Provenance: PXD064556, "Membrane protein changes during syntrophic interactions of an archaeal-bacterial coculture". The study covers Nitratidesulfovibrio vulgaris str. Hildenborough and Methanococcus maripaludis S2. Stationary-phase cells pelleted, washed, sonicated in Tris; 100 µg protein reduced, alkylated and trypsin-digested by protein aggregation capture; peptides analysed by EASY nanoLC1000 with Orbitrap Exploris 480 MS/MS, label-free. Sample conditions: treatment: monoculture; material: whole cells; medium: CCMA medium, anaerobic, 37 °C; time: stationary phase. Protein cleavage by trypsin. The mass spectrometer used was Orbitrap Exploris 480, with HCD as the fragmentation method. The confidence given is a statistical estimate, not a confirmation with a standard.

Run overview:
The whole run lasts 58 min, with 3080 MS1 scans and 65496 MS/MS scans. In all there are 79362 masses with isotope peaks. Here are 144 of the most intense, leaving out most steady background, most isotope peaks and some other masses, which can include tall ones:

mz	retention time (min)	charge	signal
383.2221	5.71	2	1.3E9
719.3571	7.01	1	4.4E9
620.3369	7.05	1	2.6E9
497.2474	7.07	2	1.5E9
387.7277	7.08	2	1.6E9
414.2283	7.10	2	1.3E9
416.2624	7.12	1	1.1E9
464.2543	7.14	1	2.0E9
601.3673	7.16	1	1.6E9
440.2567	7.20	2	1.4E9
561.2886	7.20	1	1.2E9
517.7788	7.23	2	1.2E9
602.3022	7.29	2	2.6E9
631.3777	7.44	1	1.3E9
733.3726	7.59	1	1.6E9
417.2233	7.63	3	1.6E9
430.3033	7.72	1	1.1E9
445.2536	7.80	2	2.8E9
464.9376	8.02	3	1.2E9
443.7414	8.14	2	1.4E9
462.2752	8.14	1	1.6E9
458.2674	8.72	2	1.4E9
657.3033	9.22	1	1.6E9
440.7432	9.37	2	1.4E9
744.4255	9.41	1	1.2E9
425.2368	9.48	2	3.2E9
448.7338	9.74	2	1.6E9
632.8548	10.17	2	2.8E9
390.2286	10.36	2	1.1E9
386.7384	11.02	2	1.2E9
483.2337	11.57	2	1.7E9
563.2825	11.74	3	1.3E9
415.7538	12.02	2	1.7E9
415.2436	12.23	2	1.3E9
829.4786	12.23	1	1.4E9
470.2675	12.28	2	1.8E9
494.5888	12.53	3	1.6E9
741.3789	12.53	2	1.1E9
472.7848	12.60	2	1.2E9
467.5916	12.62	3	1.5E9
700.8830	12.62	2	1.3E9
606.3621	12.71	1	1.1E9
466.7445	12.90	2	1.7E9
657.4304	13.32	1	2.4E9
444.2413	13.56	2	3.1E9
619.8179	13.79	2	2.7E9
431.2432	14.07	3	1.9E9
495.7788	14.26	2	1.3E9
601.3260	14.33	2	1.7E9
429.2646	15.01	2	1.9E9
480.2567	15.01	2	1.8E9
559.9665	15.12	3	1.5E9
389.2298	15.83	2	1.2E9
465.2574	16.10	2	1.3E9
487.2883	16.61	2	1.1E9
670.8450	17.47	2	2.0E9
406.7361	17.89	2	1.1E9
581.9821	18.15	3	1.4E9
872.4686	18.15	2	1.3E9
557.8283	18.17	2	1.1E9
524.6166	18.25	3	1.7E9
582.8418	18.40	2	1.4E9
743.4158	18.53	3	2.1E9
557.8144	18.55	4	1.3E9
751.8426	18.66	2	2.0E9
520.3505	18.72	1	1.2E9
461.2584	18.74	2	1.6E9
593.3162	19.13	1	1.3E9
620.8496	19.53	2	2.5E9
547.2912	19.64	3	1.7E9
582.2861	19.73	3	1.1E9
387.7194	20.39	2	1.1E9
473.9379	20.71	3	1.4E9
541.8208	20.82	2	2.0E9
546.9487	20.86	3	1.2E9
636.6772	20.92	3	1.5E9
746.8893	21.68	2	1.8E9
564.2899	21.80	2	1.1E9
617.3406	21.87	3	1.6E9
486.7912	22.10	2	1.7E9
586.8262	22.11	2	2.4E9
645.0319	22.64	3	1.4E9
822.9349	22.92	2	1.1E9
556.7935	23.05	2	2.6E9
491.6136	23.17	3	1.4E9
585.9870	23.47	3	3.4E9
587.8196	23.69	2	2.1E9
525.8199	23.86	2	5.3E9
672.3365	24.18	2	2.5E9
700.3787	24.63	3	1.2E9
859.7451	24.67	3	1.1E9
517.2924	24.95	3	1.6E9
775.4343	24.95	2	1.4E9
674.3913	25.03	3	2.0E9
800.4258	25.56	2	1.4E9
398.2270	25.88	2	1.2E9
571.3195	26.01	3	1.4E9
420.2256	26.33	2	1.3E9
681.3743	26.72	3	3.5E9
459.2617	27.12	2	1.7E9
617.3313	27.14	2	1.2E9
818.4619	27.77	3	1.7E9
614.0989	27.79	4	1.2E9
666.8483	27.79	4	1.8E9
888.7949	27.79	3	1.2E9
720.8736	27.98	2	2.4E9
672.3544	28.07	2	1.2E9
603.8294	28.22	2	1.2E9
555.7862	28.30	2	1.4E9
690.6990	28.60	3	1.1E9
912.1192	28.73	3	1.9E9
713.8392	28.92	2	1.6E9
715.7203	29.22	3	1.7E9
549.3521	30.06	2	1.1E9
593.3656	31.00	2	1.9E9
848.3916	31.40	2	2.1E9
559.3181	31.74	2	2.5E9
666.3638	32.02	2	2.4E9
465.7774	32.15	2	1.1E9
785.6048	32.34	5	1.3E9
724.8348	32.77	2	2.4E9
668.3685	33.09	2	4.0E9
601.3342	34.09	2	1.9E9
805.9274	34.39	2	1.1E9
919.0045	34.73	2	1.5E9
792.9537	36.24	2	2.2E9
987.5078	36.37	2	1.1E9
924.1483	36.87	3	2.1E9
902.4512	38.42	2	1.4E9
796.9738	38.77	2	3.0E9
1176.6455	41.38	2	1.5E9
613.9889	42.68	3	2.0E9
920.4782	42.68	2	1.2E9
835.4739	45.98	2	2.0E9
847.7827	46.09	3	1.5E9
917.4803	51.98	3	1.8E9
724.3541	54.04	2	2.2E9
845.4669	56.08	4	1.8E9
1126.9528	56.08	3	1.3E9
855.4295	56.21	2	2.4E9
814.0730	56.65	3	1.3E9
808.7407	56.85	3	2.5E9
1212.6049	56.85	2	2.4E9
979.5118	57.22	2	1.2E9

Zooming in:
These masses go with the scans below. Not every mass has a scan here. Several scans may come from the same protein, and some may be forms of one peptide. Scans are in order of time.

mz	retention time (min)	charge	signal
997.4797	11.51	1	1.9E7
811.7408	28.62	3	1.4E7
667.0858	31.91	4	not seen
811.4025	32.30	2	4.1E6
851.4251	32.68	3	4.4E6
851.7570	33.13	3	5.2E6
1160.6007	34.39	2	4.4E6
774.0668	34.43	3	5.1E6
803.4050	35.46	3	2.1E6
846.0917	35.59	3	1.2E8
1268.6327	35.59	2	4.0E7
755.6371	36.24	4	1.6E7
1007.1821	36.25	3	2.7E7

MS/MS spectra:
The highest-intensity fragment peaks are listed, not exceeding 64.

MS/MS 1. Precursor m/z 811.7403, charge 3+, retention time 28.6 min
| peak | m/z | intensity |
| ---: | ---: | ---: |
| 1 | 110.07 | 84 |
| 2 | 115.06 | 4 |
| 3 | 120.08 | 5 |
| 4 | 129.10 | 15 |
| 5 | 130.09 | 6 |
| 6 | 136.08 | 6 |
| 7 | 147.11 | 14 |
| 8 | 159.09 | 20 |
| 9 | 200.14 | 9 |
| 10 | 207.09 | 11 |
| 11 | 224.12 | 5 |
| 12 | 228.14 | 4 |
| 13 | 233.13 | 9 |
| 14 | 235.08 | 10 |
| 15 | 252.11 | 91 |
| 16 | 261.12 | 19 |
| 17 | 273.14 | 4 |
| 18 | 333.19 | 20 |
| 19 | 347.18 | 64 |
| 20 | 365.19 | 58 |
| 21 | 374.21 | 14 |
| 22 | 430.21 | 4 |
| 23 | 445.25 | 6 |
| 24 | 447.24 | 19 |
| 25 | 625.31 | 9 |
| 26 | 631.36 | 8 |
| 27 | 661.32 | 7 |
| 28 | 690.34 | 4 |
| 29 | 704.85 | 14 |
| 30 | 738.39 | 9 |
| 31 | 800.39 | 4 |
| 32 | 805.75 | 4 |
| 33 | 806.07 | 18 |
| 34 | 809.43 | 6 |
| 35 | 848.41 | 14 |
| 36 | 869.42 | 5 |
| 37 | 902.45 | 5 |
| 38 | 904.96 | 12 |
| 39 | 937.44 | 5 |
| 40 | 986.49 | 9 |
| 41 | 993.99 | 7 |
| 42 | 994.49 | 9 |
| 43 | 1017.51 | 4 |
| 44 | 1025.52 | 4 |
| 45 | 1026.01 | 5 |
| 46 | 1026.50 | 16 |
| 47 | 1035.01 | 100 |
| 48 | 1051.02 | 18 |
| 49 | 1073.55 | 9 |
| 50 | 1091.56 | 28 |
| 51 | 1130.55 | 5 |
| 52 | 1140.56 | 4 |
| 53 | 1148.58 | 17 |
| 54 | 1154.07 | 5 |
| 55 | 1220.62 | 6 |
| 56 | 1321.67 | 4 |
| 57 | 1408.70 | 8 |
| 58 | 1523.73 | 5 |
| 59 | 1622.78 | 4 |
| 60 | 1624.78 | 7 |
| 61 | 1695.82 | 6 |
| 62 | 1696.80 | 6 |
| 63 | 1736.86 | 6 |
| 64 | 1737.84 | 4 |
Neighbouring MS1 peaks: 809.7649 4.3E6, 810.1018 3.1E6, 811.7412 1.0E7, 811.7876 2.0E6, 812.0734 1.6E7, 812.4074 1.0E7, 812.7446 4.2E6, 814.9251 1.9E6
Assigned peaks: 110.07 = imm. H; 120.08 = imm. F; 129.10 = y1-H2O; 130.09 = y1-NH3; 136.08 = imm. Y; 147.11 = y1; 159.09 = imm. W; 200.14 = int NL-CO; 224.12 = a2; 228.14 = int NL; 233.13 = int PY-CO; 235.08 = b2-NH3; 252.11 = b2; 261.12 = int PY; 333.19 = y2; 347.18 = b3-H2O; 365.19 = b3; 374.21 = int LPY; 430.21 = y3-NH3; 445.25 = int PYIA; 447.24 = y3; 625.31 = b5; 631.36 = y5; 661.32 = int PYIATD; 690.34 = y18³⁺; 704.85 = y12²⁺; 738.39 = b6; 806.07 = precursor-NH3³⁺; 809.43 = b7; 848.41 = y15²⁺; 904.96 = y16²⁺; 937.44 = b17²⁺; 986.49 = y17²⁺; 993.99 = b18²⁺; 994.49 = b18²⁺+i; 1026.01 = y18-H2O²⁺; 1026.50 = y18-NH3²⁺; 1035.01 = y18²⁺; 1051.02 = b19²⁺; 1073.55 = y9; 1091.56 = y19²⁺; 1148.58 = y20²⁺; 1220.62 = y10; 1321.67 = y11; 1408.70 = y12; 1523.73 = y13; 1624.78 = y14; 1695.82 = y15
Ranked matches:
- HNLPYIATDSTFGNRDAINWK | 0.99
Protein: Coenzyme F420 hydrogenase subunit alpha (fruA, Q6LXG9)

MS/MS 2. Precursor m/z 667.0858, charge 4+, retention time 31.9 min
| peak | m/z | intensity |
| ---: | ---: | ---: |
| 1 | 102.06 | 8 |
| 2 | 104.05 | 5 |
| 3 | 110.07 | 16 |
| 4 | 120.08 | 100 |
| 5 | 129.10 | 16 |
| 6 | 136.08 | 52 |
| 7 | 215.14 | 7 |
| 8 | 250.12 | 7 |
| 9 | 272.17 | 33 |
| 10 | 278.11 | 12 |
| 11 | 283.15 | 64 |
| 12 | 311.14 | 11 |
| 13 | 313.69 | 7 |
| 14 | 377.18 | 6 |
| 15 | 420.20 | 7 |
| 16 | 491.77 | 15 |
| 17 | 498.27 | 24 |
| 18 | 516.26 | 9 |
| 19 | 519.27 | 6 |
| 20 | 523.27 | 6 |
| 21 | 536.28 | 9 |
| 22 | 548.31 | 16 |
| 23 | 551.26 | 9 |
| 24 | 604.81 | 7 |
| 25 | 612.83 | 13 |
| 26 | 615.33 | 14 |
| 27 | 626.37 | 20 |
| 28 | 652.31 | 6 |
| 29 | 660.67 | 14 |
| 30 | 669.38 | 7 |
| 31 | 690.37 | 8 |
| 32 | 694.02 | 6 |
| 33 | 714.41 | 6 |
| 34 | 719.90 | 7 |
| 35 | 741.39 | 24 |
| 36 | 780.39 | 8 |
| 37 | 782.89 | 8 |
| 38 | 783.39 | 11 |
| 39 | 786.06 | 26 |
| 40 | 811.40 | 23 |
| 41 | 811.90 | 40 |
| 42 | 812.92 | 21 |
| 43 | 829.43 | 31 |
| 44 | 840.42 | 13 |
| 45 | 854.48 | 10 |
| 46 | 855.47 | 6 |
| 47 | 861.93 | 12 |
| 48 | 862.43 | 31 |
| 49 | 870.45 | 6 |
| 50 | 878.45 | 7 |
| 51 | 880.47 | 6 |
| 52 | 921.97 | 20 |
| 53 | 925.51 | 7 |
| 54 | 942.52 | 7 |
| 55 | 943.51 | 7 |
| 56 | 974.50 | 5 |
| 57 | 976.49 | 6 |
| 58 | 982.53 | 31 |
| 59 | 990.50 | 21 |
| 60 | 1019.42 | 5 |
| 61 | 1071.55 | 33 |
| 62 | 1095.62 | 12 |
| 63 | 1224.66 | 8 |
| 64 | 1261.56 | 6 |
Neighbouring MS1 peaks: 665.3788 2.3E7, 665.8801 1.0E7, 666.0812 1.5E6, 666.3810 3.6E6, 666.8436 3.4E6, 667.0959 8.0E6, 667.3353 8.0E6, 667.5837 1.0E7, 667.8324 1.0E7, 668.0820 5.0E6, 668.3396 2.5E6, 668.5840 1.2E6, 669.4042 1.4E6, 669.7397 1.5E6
Assigned peaks: nothing assigned
Ranked matches: no peptide assigned

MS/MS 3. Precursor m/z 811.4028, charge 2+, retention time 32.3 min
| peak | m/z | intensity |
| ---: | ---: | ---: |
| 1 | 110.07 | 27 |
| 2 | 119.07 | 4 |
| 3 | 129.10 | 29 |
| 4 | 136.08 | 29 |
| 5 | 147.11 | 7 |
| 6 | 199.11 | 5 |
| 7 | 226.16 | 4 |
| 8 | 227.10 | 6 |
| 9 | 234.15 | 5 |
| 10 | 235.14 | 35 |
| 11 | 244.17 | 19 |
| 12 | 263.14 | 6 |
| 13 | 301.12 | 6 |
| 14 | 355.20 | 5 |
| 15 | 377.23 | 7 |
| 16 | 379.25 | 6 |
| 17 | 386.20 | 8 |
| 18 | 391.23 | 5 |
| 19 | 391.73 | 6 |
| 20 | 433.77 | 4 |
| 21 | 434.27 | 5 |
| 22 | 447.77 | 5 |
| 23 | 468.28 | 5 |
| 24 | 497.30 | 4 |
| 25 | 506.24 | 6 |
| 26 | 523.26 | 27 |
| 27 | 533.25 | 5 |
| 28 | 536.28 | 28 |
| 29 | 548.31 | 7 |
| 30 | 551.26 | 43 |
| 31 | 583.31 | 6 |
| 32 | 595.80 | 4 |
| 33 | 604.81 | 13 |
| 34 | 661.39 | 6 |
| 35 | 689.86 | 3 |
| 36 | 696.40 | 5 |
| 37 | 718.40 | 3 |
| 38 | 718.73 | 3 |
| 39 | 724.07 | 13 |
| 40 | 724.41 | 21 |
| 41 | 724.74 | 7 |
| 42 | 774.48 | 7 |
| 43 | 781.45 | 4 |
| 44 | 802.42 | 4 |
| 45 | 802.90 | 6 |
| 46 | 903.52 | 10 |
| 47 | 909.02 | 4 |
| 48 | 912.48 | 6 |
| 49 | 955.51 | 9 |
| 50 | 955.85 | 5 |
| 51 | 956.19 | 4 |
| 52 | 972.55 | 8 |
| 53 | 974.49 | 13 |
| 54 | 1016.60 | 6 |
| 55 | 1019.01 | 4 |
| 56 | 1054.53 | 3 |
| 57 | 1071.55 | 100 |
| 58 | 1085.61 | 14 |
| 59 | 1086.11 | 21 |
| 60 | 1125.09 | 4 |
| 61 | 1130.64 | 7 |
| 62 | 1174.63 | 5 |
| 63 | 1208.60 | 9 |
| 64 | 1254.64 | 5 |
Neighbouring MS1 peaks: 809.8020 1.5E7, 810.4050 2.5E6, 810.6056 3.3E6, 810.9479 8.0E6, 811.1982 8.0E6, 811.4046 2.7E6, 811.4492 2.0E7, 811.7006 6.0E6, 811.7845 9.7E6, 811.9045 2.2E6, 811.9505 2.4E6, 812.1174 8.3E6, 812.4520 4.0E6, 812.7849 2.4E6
Assigned peaks: 110.07 = imm. H; 301.12 = b4; 523.26 = a6; 533.25 = b6-H2O; 536.28 = y10²⁺; 551.26 = b6; 604.81 = y11²⁺; 689.86 = y13²⁺; 974.49 = y9; 1071.55 = y10; 1208.60 = y11
Ranked matches:
- GGEGIHPPNLMVGGMR | 0.90
Protein: Coenzyme F420 hydrogenase subunit alpha (fruA, Q6LXG9)

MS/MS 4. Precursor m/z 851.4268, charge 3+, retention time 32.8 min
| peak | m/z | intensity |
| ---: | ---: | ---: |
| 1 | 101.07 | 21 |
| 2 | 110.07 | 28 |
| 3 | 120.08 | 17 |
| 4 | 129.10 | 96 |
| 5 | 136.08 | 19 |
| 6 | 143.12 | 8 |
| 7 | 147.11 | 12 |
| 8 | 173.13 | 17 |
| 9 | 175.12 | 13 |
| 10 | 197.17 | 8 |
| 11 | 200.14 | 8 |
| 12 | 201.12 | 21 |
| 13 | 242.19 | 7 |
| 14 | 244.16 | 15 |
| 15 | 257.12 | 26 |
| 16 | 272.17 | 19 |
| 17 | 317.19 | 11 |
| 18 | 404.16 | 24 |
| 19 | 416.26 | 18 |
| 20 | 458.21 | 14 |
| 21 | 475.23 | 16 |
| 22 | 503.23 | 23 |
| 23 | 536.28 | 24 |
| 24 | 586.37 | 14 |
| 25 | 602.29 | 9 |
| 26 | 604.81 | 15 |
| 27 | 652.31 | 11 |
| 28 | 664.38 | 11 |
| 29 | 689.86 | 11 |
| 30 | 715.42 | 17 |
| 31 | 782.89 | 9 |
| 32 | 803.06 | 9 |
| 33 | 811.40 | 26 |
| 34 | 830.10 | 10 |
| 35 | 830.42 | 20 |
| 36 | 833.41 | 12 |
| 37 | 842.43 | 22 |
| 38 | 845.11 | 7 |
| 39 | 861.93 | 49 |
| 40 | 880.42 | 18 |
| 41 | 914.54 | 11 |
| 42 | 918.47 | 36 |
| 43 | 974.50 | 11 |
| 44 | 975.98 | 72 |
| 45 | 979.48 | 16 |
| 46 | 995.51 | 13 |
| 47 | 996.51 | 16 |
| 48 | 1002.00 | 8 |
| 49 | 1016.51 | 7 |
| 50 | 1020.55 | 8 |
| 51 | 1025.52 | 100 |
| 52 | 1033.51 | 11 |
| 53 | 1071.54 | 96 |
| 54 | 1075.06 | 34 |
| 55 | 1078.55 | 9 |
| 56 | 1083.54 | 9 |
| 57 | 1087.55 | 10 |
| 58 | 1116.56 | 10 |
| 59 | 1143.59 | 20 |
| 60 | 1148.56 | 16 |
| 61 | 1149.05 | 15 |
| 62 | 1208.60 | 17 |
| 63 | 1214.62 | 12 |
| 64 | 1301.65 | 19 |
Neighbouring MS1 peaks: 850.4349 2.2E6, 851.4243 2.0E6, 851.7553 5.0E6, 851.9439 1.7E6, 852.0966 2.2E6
Compared with scan 3, this peptide measures about 930.47 Da heavier. Shared peaks include that scan's y9, y10, y10²⁺, y11, y11²⁺ and y13²⁺.
Assigned peaks: 101.07 = a2; 110.07 = imm. H; 175.12 = y1; 257.12 = b3; 404.16 = b4; 475.23 = a5; 503.23 = b5; 536.28 = y10²⁺; 602.29 = b6; 604.81 = y11²⁺; 689.86 = y13²⁺; 782.89 = y15²⁺; 811.40 = y16²⁺; 830.42 = b8; 861.93 = y17²⁺; 918.47 = y18²⁺; 974.50 = y9; 975.98 = y19²⁺; 1016.51 = y20-H2O²⁺; 1025.52 = y20²⁺; 1071.54 = y10; 1075.06 = y21²⁺; 1116.56 = y22-CH4SO²⁺; 1148.56 = y22²⁺; 1208.60 = y11
Ranked matches:
- AGQM(+15.99)VVDITGGEGIHPPNLMVGGMR | 0.99
Protein: Coenzyme F420 hydrogenase subunit alpha (fruA, Q6LXG9)

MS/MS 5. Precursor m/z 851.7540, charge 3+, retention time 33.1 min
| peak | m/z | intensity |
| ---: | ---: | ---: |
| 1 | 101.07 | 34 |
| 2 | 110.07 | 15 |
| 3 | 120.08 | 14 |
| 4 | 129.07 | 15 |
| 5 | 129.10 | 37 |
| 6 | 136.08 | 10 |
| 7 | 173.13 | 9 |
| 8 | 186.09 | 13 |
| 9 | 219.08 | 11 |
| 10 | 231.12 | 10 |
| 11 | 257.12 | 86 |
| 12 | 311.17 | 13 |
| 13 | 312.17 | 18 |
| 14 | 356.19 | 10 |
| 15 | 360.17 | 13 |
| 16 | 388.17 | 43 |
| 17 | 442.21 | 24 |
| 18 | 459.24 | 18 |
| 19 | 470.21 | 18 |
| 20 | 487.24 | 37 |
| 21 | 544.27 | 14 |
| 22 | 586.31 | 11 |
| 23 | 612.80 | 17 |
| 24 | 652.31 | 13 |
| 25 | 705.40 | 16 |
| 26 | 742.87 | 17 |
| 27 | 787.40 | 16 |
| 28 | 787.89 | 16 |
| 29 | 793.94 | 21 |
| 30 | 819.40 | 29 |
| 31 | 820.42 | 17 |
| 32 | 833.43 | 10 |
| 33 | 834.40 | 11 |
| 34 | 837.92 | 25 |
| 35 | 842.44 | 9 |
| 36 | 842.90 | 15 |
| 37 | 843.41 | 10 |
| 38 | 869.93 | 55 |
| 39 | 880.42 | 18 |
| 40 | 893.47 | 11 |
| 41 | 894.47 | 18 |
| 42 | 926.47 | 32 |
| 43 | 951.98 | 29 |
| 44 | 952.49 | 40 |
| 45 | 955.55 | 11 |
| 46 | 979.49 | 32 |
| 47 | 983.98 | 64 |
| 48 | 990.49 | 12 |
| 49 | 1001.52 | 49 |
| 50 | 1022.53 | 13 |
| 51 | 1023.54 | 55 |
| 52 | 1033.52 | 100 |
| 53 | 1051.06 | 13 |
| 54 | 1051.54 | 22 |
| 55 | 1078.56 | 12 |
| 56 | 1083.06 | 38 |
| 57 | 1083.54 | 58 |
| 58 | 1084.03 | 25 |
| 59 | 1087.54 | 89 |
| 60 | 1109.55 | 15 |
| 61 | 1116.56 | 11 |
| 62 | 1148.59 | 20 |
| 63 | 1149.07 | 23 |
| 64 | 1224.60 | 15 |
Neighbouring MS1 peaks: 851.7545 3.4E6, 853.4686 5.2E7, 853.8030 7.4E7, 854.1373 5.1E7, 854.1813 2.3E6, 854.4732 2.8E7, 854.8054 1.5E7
Assigned peaks: 101.07 = a2; 110.07 = imm. H; 129.07 = b2; 186.09 = int GQ; 231.12 = int MV; 257.12 = b3; 360.17 = a4; 388.17 = b4; 459.24 = a5; 470.21 = b5-NH3; 487.24 = b5; 544.27 = y10²⁺; 586.31 = b6; 612.80 = y11²⁺; 787.40 = y16-CH4SO²⁺; 819.40 = y16²⁺; 837.92 = y17-CH4SO²⁺; 869.93 = y17²⁺; 894.47 = y18-CH4SO²⁺; 926.47 = y18²⁺; 951.98 = y19-CH4SO²⁺; 952.49 = y19-CH4SO²⁺+i; 983.98 = y19²⁺; 990.49 = y9; 1001.52 = y20-CH4SO²⁺; 1023.54 = y10-CH4SO; 1033.52 = y20²⁺; 1051.06 = y21-CH4SO²⁺; 1083.06 = y21²⁺; 1087.54 = y10; 1224.60 = y11
Ranked matches:
- AGQMVVDITGGEGIHPPNLM(+15.99)VGGMR at M+1 | 0.60
- AGQMVVDITGGEGIHPPNLMVGGM(+15.99)R at M+1 | 0.20
- AGQMVVDITGGEGIHPP(+15.99)NLMVGGMR at M+1 | 0.05
Protein: Coenzyme F420 hydrogenase subunit alpha (fruA, Q6LXG9)

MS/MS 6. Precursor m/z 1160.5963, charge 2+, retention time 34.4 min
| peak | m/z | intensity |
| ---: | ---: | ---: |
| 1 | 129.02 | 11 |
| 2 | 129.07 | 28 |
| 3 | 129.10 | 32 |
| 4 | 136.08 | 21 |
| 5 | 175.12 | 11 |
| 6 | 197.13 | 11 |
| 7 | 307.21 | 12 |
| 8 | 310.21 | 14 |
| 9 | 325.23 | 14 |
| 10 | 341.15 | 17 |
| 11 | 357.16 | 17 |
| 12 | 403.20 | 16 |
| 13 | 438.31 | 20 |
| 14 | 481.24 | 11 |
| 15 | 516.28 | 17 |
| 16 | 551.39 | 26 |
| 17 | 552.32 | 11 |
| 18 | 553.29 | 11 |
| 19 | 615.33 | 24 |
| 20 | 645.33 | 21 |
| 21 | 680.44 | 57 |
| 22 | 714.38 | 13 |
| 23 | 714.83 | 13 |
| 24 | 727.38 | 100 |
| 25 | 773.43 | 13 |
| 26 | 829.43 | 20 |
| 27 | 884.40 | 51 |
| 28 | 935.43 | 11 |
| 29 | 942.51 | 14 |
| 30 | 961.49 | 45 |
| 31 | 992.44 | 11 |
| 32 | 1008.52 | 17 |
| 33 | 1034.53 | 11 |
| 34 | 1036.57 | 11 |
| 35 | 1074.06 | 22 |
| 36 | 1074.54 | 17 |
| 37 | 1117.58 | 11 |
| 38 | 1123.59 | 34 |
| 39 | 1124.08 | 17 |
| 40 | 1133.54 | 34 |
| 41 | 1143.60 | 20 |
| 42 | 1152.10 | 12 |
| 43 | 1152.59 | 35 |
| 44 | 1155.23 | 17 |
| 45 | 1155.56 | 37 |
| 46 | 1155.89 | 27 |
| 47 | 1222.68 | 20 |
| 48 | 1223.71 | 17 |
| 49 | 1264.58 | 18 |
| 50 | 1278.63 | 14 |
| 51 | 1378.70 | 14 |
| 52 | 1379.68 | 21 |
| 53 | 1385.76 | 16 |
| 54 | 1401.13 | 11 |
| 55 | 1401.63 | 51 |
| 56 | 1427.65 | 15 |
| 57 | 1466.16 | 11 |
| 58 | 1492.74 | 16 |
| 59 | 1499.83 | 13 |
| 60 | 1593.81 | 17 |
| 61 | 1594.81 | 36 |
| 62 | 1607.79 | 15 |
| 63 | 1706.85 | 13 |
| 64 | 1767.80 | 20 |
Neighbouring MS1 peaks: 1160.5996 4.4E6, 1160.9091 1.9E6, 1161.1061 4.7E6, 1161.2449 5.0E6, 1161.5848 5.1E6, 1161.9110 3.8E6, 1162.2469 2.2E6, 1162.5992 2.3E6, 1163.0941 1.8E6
Assigned peaks: 615.33 = b6; 727.38 = y7; 829.43 = b8; 942.51 = b9; 1593.81 = b16
Ranked matches:
- KAGQMVVDITGGEGIHPPNLMVG | 0.60
Protein: Coenzyme F420 hydrogenase subunit alpha (fruA, Q6LXG9), if the peptide is right

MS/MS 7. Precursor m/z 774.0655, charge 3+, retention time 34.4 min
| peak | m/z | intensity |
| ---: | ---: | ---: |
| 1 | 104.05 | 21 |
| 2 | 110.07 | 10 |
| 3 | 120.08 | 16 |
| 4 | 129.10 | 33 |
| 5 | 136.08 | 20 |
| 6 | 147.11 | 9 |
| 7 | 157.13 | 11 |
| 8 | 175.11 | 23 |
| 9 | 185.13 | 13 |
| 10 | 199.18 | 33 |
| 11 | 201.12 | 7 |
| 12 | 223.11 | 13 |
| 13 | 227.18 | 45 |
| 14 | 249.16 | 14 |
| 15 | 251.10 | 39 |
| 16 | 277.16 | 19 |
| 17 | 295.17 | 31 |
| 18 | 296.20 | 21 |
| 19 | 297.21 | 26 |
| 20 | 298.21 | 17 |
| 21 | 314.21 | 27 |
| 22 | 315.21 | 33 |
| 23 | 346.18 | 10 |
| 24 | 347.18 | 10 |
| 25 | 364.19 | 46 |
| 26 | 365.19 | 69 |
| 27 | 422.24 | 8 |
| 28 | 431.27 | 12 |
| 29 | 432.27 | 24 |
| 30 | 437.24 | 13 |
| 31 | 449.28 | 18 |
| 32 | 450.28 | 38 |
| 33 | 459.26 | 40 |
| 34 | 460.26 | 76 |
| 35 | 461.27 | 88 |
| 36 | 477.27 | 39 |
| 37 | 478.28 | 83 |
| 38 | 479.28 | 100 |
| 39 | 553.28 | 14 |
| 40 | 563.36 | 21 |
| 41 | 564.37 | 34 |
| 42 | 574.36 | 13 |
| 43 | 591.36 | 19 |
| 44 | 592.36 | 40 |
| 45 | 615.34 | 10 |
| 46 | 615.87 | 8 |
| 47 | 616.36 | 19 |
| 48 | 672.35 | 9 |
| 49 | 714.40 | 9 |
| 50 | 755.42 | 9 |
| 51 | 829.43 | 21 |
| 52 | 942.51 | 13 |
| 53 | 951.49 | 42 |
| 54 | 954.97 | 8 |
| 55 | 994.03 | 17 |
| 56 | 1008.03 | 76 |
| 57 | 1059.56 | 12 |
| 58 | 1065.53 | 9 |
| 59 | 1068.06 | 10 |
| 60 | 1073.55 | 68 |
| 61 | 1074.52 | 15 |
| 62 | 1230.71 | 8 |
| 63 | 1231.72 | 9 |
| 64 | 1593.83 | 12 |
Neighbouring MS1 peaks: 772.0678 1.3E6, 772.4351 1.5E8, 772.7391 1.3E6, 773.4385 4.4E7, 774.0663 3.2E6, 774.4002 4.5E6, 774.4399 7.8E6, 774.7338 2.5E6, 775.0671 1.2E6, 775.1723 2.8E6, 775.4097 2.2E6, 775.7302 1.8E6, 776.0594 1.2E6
Assigned peaks: 104.05 = imm. M; 110.07 = imm. H; 120.08 = b3-H2O²⁺; 175.11 = y2; 615.34 = b6; 714.40 = b7; 829.43 = b8; 942.51 = b9; 951.49 = b19²⁺; 1008.03 = b20²⁺; 1073.55 = b21²⁺; 1593.83 = b16
Ranked matches:
- KAGQMVVDITGGEGIHPPNLMVG | 0.90
Protein: Coenzyme F420 hydrogenase subunit alpha (fruA, Q6LXG9)

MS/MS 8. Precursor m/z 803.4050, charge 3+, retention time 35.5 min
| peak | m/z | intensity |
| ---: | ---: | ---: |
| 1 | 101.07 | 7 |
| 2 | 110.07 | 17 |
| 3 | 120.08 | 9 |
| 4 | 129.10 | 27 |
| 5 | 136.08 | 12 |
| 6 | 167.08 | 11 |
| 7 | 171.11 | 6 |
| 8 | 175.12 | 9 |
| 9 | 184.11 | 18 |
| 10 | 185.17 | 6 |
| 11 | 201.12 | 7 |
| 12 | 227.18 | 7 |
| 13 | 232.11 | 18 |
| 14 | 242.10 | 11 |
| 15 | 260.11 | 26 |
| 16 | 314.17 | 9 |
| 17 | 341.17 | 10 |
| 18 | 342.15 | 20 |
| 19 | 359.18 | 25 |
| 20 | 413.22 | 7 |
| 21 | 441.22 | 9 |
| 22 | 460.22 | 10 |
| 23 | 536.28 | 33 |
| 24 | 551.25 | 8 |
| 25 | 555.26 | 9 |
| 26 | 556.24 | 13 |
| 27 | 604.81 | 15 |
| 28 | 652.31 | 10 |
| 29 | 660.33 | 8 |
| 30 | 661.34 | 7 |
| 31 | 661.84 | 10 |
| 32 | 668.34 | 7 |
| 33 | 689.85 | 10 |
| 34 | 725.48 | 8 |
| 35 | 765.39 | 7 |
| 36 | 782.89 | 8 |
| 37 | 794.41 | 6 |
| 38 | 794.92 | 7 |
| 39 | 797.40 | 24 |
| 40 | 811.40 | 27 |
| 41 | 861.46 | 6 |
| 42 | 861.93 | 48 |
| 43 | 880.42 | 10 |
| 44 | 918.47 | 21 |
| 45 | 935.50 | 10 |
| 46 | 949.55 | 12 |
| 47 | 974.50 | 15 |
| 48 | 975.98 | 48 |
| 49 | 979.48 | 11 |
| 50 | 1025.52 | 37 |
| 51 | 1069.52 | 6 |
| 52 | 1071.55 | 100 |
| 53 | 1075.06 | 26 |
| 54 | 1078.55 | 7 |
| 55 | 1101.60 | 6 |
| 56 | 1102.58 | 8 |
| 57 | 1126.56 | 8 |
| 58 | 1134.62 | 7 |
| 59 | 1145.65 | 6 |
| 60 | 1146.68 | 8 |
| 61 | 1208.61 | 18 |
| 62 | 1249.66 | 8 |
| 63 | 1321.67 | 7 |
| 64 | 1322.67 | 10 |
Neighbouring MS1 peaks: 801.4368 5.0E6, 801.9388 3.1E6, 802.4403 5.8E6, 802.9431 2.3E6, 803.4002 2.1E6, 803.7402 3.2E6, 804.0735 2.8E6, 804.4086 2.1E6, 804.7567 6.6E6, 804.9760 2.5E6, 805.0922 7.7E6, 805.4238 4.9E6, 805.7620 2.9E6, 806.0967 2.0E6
Compared with scan 3, the neutral mass is about 786.40 Da heavier. The peaks in common include that scan's y9, y10, y10²⁺, y11, y11²⁺ and y13²⁺.
Assigned peaks: 101.07 = a1; 110.07 = imm. H; 171.11 = int GI; 175.12 = y1; 232.11 = a2; 242.10 = b2-H2O; 260.11 = b2; 314.17 = int VVD; 341.17 = b3-H2O; 342.15 = b3-NH3; 359.18 = b3; 441.22 = b4-NH3; 536.28 = y10²⁺; 555.26 = b5-H2O; 556.24 = b5-NH3; 604.81 = y11²⁺; 660.33 = b13-H2O²⁺; 661.34 = y12²⁺; 668.34 = b6-H2O; 689.85 = y13²⁺; 782.89 = y15²⁺; 797.40 = precursor-H2O³⁺; 811.40 = y16²⁺; 861.93 = y17²⁺; 918.47 = y18²⁺; 974.50 = y9; 975.98 = y19²⁺; 1025.52 = y20²⁺; 1071.55 = y10; 1075.06 = y21²⁺; 1208.61 = y11; 1321.67 = y12; 1322.67 = y12+i
Ranked matches:
- QMVVDITGGEGIHPPNLMVGGMR | 0.99
Protein: Coenzyme F420 hydrogenase subunit alpha (fruA, Q6LXG9)

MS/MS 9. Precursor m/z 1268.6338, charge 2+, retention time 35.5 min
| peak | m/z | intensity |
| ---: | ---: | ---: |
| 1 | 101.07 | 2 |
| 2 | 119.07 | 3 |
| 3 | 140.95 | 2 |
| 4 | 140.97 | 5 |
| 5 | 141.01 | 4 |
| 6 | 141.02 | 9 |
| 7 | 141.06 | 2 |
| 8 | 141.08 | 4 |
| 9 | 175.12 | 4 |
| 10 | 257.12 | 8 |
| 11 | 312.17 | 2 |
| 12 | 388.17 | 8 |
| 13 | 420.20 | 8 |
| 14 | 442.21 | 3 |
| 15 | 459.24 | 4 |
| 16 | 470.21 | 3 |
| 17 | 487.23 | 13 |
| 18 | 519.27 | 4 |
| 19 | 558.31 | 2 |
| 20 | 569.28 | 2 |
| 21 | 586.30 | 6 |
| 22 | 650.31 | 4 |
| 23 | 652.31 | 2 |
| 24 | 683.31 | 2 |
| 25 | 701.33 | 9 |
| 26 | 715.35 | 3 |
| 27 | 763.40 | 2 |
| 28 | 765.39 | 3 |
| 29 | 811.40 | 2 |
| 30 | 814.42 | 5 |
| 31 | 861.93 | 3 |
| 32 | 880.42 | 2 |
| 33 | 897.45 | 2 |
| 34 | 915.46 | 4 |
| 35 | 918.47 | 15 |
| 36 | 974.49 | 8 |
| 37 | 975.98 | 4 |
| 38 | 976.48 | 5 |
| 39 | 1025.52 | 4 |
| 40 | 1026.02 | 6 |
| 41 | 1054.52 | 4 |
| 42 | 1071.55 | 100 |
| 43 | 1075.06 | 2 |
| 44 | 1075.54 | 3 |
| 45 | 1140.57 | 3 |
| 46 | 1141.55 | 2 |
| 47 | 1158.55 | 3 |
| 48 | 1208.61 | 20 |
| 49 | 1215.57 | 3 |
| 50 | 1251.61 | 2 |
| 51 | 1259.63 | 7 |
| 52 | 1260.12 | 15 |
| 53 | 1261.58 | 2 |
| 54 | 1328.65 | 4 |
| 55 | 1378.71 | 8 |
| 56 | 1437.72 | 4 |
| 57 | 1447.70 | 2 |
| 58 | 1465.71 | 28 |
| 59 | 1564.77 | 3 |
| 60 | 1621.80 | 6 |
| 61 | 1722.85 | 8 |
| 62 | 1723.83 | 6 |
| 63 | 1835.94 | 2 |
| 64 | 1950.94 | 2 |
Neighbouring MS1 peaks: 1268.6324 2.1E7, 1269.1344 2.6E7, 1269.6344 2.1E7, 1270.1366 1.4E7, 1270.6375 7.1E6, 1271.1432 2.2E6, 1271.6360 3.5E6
Compared with scan 4, the neutral mass is about 16.01 Da lighter. Recurring here: that scan's y10, y11, y16²⁺, y17²⁺, y18²⁺, y19²⁺, y20²⁺ and y21²⁺. Shifted by that mass, divided by the ion's charge: scan 4's b5 to 487.23, b6 to 586.30, b8 to 814.42, y22²⁺ to 1140.57.
Assigned peaks: 101.07 = a2; 175.12 = y1; 257.12 = b3; 388.17 = b4; 420.20 = y4; 459.24 = a5; 470.21 = b5-NH3; 487.23 = b5; 519.27 = y5; 558.31 = a6; 569.28 = b6-NH3; 586.30 = b6; 650.31 = y6; 701.33 = b7; 763.40 = y7; 811.40 = y16²⁺; 814.42 = b8; 861.93 = y17²⁺; 897.45 = b9-H2O; 915.46 = b9; 918.47 = y18²⁺; 974.49 = y9; 975.98 = y19²⁺; 976.48 = y19²⁺+i; 1025.52 = y20²⁺; 1026.02 = y20²⁺+i; 1054.52 = y10-NH3; 1071.55 = y10; 1075.06 = y21²⁺; 1140.57 = y22²⁺; 1158.55 = b12; 1208.61 = y11; 1215.57 = b13; 1259.63 = precursor-H2O²⁺; 1260.12 = precursor-NH3²⁺; 1328.65 = b14; 1378.71 = y13; 1437.72 = a15; 1447.70 = b15-H2O; 1465.71 = b15; 1564.77 = y15; 1621.80 = y16; 1722.85 = y17; 1835.94 = y18; 1950.94 = y19
Ranked matches:
- AGQMVVDITGGEGIHPPNLMVGGMR | 0.99
Protein: Coenzyme F420 hydrogenase subunit alpha (fruA, Q6LXG9)

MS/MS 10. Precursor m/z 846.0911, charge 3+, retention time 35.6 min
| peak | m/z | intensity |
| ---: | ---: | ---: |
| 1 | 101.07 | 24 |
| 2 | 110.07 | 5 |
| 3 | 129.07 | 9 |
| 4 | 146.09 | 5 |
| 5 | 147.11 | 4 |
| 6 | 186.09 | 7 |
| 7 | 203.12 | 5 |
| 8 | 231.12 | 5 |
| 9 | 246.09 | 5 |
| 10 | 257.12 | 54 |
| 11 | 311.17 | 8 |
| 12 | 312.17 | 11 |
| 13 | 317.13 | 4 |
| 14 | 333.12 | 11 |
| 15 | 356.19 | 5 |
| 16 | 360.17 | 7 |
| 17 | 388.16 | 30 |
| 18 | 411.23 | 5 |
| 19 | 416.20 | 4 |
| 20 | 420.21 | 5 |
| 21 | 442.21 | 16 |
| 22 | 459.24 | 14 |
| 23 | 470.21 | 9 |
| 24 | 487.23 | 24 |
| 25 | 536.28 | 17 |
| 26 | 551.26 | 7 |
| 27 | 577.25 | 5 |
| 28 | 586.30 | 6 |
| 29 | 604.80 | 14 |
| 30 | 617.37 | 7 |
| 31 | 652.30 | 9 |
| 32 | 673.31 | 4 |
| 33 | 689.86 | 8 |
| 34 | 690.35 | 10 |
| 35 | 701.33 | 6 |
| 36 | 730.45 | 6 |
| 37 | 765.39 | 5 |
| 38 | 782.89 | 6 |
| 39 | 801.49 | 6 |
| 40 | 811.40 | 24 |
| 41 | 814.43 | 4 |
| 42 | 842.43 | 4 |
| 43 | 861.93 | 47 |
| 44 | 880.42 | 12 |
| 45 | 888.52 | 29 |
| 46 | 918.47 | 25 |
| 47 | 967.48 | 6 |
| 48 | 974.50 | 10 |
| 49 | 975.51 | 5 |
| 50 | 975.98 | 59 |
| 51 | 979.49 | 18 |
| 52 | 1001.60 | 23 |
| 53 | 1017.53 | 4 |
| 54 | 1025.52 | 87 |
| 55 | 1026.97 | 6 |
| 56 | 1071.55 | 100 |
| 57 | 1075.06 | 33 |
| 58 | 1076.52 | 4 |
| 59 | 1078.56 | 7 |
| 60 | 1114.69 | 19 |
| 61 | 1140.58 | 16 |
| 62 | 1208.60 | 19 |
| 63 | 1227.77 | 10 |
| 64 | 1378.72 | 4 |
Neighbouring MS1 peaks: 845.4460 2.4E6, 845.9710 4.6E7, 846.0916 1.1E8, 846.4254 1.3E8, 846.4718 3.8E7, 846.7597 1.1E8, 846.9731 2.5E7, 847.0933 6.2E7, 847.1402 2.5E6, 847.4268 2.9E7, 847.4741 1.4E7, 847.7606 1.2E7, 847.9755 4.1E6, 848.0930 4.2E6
The same neutral mass as scan 9, in a different charge state and at about the same time. The peaks in common include that scan's y13, y16²⁺, y17²⁺, y18²⁺, y19²⁺, y20²⁺, y21²⁺ and y22²⁺.
Assigned peaks: 101.07 = a2; 110.07 = imm. H; 129.07 = b2; 186.09 = int GQ; 203.12 = int MV-CO; 231.12 = int MV; 257.12 = b3; 317.13 = int GQM; 360.17 = a4; 388.16 = b4; 416.20 = int GQMV; 420.21 = y4; 459.24 = a5; 470.21 = b5-NH3; 487.23 = b5; 536.28 = y10²⁺; 586.30 = b6; 604.80 = y11²⁺; 689.86 = y13²⁺; 701.33 = b7; 782.89 = y15²⁺; 811.40 = y16²⁺; 861.93 = y17²⁺; 918.47 = y18²⁺; 967.48 = y19-NH3²⁺; 974.50 = y9; 975.98 = y19²⁺; 1025.52 = y20²⁺; 1071.55 = y10; 1075.06 = y21²⁺; 1140.58 = y22²⁺; 1208.60 = y11; 1378.72 = y13
Ranked matches:
- AGQMVVDITGGEGIHPPNLMVGGMR | 0.99
Protein: Coenzyme F420 hydrogenase subunit alpha (fruA, Q6LXG9)
Probable co-eluting peptide: MNSMLLISALGKDAVK, 2+, precursor 845.97. Ions: 147.11 = y1; 246.09 = b2; 333.12 = b3; 577.25 = b5; 617.37 = y6; 801.49 = y8; 888.52 = y9; 1001.60 = y10; 1114.69 = y11; 1227.77 = y12

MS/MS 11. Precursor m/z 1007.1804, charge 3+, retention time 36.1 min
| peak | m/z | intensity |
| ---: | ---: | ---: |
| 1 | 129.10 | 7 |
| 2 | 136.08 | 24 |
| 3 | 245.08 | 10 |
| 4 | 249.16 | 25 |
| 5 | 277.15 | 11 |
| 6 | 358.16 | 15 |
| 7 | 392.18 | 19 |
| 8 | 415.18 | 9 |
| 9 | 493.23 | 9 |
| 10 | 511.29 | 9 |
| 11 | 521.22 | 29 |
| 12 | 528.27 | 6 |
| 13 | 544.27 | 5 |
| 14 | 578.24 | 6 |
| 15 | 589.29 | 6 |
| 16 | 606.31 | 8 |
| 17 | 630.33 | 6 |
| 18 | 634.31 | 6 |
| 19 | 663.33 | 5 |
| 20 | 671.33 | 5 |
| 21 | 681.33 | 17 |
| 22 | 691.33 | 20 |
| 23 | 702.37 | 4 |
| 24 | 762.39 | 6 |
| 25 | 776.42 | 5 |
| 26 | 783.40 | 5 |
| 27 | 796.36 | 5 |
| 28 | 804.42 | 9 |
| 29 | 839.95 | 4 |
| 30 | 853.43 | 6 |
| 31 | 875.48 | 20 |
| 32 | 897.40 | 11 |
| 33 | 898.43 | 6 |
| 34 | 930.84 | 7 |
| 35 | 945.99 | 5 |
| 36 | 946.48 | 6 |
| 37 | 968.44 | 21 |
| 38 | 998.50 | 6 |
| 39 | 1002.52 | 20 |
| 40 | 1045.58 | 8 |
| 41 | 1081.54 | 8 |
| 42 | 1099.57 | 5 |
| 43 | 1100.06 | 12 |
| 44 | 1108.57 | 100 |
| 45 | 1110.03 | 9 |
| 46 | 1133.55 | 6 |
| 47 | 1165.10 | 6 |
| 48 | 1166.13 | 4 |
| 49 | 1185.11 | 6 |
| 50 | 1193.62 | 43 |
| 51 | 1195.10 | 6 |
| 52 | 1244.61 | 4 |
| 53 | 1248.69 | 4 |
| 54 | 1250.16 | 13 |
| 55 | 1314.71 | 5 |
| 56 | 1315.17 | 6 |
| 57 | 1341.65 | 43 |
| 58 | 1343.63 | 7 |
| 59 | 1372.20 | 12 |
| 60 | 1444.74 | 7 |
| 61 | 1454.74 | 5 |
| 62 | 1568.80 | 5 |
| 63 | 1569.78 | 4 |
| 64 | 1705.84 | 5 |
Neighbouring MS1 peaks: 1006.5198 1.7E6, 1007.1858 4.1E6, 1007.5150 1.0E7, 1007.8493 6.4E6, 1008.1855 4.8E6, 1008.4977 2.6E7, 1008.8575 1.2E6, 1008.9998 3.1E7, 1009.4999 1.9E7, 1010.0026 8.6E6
Assigned peaks: 136.08 = imm. Y; 245.08 = int DE; 249.16 = a2; 277.15 = b2; 358.16 = int LDE; 392.18 = b3; 415.18 = int DEIG; 511.29 = int PDLGK; 521.22 = b4; 606.31 = a5; 634.31 = b5; 663.33 = y6-H2O; 671.33 = y12²⁺; 681.33 = y6; 691.33 = b6; 776.42 = a7; 783.40 = b14²⁺; 796.36 = y7; 804.42 = b7; 839.95 = b15²⁺; 853.43 = y15²⁺; 897.40 = y8; 945.99 = y17²⁺; 946.48 = y17²⁺+i; 968.44 = y9; 998.50 = b9-H2O; 1002.52 = y18²⁺; 1081.54 = y10; 1099.57 = y20-H2O²⁺; 1100.06 = y20-NH3²⁺; 1108.57 = y20²⁺; 1165.10 = y21²⁺; 1185.11 = y22-NH3²⁺; 1193.62 = y22²⁺; 1244.61 = y11; 1250.16 = y23²⁺; 1314.71 = b12; 1341.65 = y12; 1372.20 = y25²⁺; 1454.74 = y13; 1568.80 = y14; 1705.84 = y15
Ranked matches:
- YLDEIGIPDLGKHNLPYIATDSTFGNR | 0.99
Protein: Coenzyme F420 hydrogenase subunit alpha (fruA, Q6LXG9)

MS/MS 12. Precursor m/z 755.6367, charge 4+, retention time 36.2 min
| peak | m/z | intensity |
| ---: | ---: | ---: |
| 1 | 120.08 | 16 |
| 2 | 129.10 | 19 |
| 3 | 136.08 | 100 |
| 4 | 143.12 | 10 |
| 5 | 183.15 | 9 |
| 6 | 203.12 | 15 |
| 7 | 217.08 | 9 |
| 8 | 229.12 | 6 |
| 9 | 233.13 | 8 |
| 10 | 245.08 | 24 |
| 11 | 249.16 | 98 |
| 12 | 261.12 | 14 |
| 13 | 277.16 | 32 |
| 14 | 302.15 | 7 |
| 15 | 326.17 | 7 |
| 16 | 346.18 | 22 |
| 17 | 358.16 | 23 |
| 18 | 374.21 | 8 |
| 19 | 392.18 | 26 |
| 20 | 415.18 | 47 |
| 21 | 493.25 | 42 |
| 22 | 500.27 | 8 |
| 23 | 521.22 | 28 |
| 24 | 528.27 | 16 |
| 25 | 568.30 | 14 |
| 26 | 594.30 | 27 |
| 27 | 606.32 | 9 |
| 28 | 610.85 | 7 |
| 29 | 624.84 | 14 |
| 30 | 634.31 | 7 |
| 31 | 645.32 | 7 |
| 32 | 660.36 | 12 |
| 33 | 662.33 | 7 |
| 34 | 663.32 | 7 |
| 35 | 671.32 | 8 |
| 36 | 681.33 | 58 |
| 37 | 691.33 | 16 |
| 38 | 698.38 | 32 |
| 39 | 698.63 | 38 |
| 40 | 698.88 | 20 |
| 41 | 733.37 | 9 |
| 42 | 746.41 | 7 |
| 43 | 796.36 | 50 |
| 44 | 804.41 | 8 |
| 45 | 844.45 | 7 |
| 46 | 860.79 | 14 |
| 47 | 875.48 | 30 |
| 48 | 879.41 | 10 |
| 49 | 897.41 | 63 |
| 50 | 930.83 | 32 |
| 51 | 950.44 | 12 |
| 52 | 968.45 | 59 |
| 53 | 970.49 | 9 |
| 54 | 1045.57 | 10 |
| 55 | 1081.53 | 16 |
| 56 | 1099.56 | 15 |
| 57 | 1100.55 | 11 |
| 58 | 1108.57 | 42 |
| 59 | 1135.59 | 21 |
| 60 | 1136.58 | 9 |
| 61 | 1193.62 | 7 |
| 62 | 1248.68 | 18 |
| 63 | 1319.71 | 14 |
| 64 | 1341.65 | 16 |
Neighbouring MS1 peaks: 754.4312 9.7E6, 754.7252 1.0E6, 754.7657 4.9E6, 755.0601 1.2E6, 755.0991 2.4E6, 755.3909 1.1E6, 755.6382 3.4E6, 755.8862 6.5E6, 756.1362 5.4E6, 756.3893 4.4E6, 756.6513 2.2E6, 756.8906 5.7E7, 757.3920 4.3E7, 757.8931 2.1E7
Same neutral mass as scan 11, at another charge and at about the same time. Shared peaks include that scan's y6, y7, y8, y9, y10, y12, y12²⁺ and y22²⁺.
Assigned peaks: 120.08 = imm. F; 136.08 = imm. Y; 217.08 = int TD; 229.12 = int LD; 233.13 = int PY-CO; 245.08 = int DE; 249.16 = a2; 261.12 = int PY; 277.16 = b2; 326.17 = int IPD; 346.18 = y3; 358.16 = int LDE; 374.21 = int LPY; 392.18 = b3; 415.18 = int DEIG; 493.25 = y4; 521.22 = b4; 594.30 = y5; 606.32 = a5; 634.31 = b5; 662.33 = y12-H2O²⁺; 663.32 = y6-H2O; 671.32 = y12²⁺; 681.33 = y6; 691.33 = b6; 796.36 = y7; 804.41 = b7; 897.41 = y8; 950.44 = y9-H2O; 968.45 = y9; 1081.53 = y10; 1099.56 = y20-H2O²⁺; 1193.62 = y22²⁺; 1341.65 = y12
Ranked matches:
- YLDEIGIPDLGKHNLPYIATDSTFGNR | 0.99
Protein: Coenzyme F420 hydrogenase subunit alpha (fruA, Q6LXG9)

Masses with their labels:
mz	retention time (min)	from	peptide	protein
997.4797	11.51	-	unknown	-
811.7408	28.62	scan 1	HNLPYIATDSTFGNRDAINWK	fruA
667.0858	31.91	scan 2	unknown	-
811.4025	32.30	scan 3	GGEGIHPPNLMVGGMR	fruA
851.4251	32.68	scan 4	AGQM(+15.99)VVDITGGEGIHPPNLMVGGMR	fruA
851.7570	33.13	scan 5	AGQMVVDITGGEGIHPPNLM(+15.99)VGGMR at M+1 (site uncertain)	fruA
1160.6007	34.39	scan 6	KAGQMVVDITGGEGIHPPNLMVG (uncertain)	fruA, if the peptide is right
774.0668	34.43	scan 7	KAGQMVVDITGGEGIHPPNLMVG	fruA
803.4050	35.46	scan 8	QMVVDITGGEGIHPPNLMVGGMR	fruA
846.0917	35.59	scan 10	AGQMVVDITGGEGIHPPNLMVGGMR	fruA
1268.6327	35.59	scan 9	AGQMVVDITGGEGIHPPNLMVGGMR	fruA
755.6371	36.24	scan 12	YLDEIGIPDLGKHNLPYIATDSTFGNR	fruA
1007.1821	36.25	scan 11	YLDEIGIPDLGKHNLPYIATDSTFGNR	fruA

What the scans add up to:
- Scans 1, 3, 4, 5, 7, 8, 9, 10, 11 and 12: 6 peptides of Coenzyme F420 hydrogenase subunit alpha (fruA, Q6LXG9). These scans cover residues 139-164 and 200-232 of its 414 residues. Scan 6 may belong here too.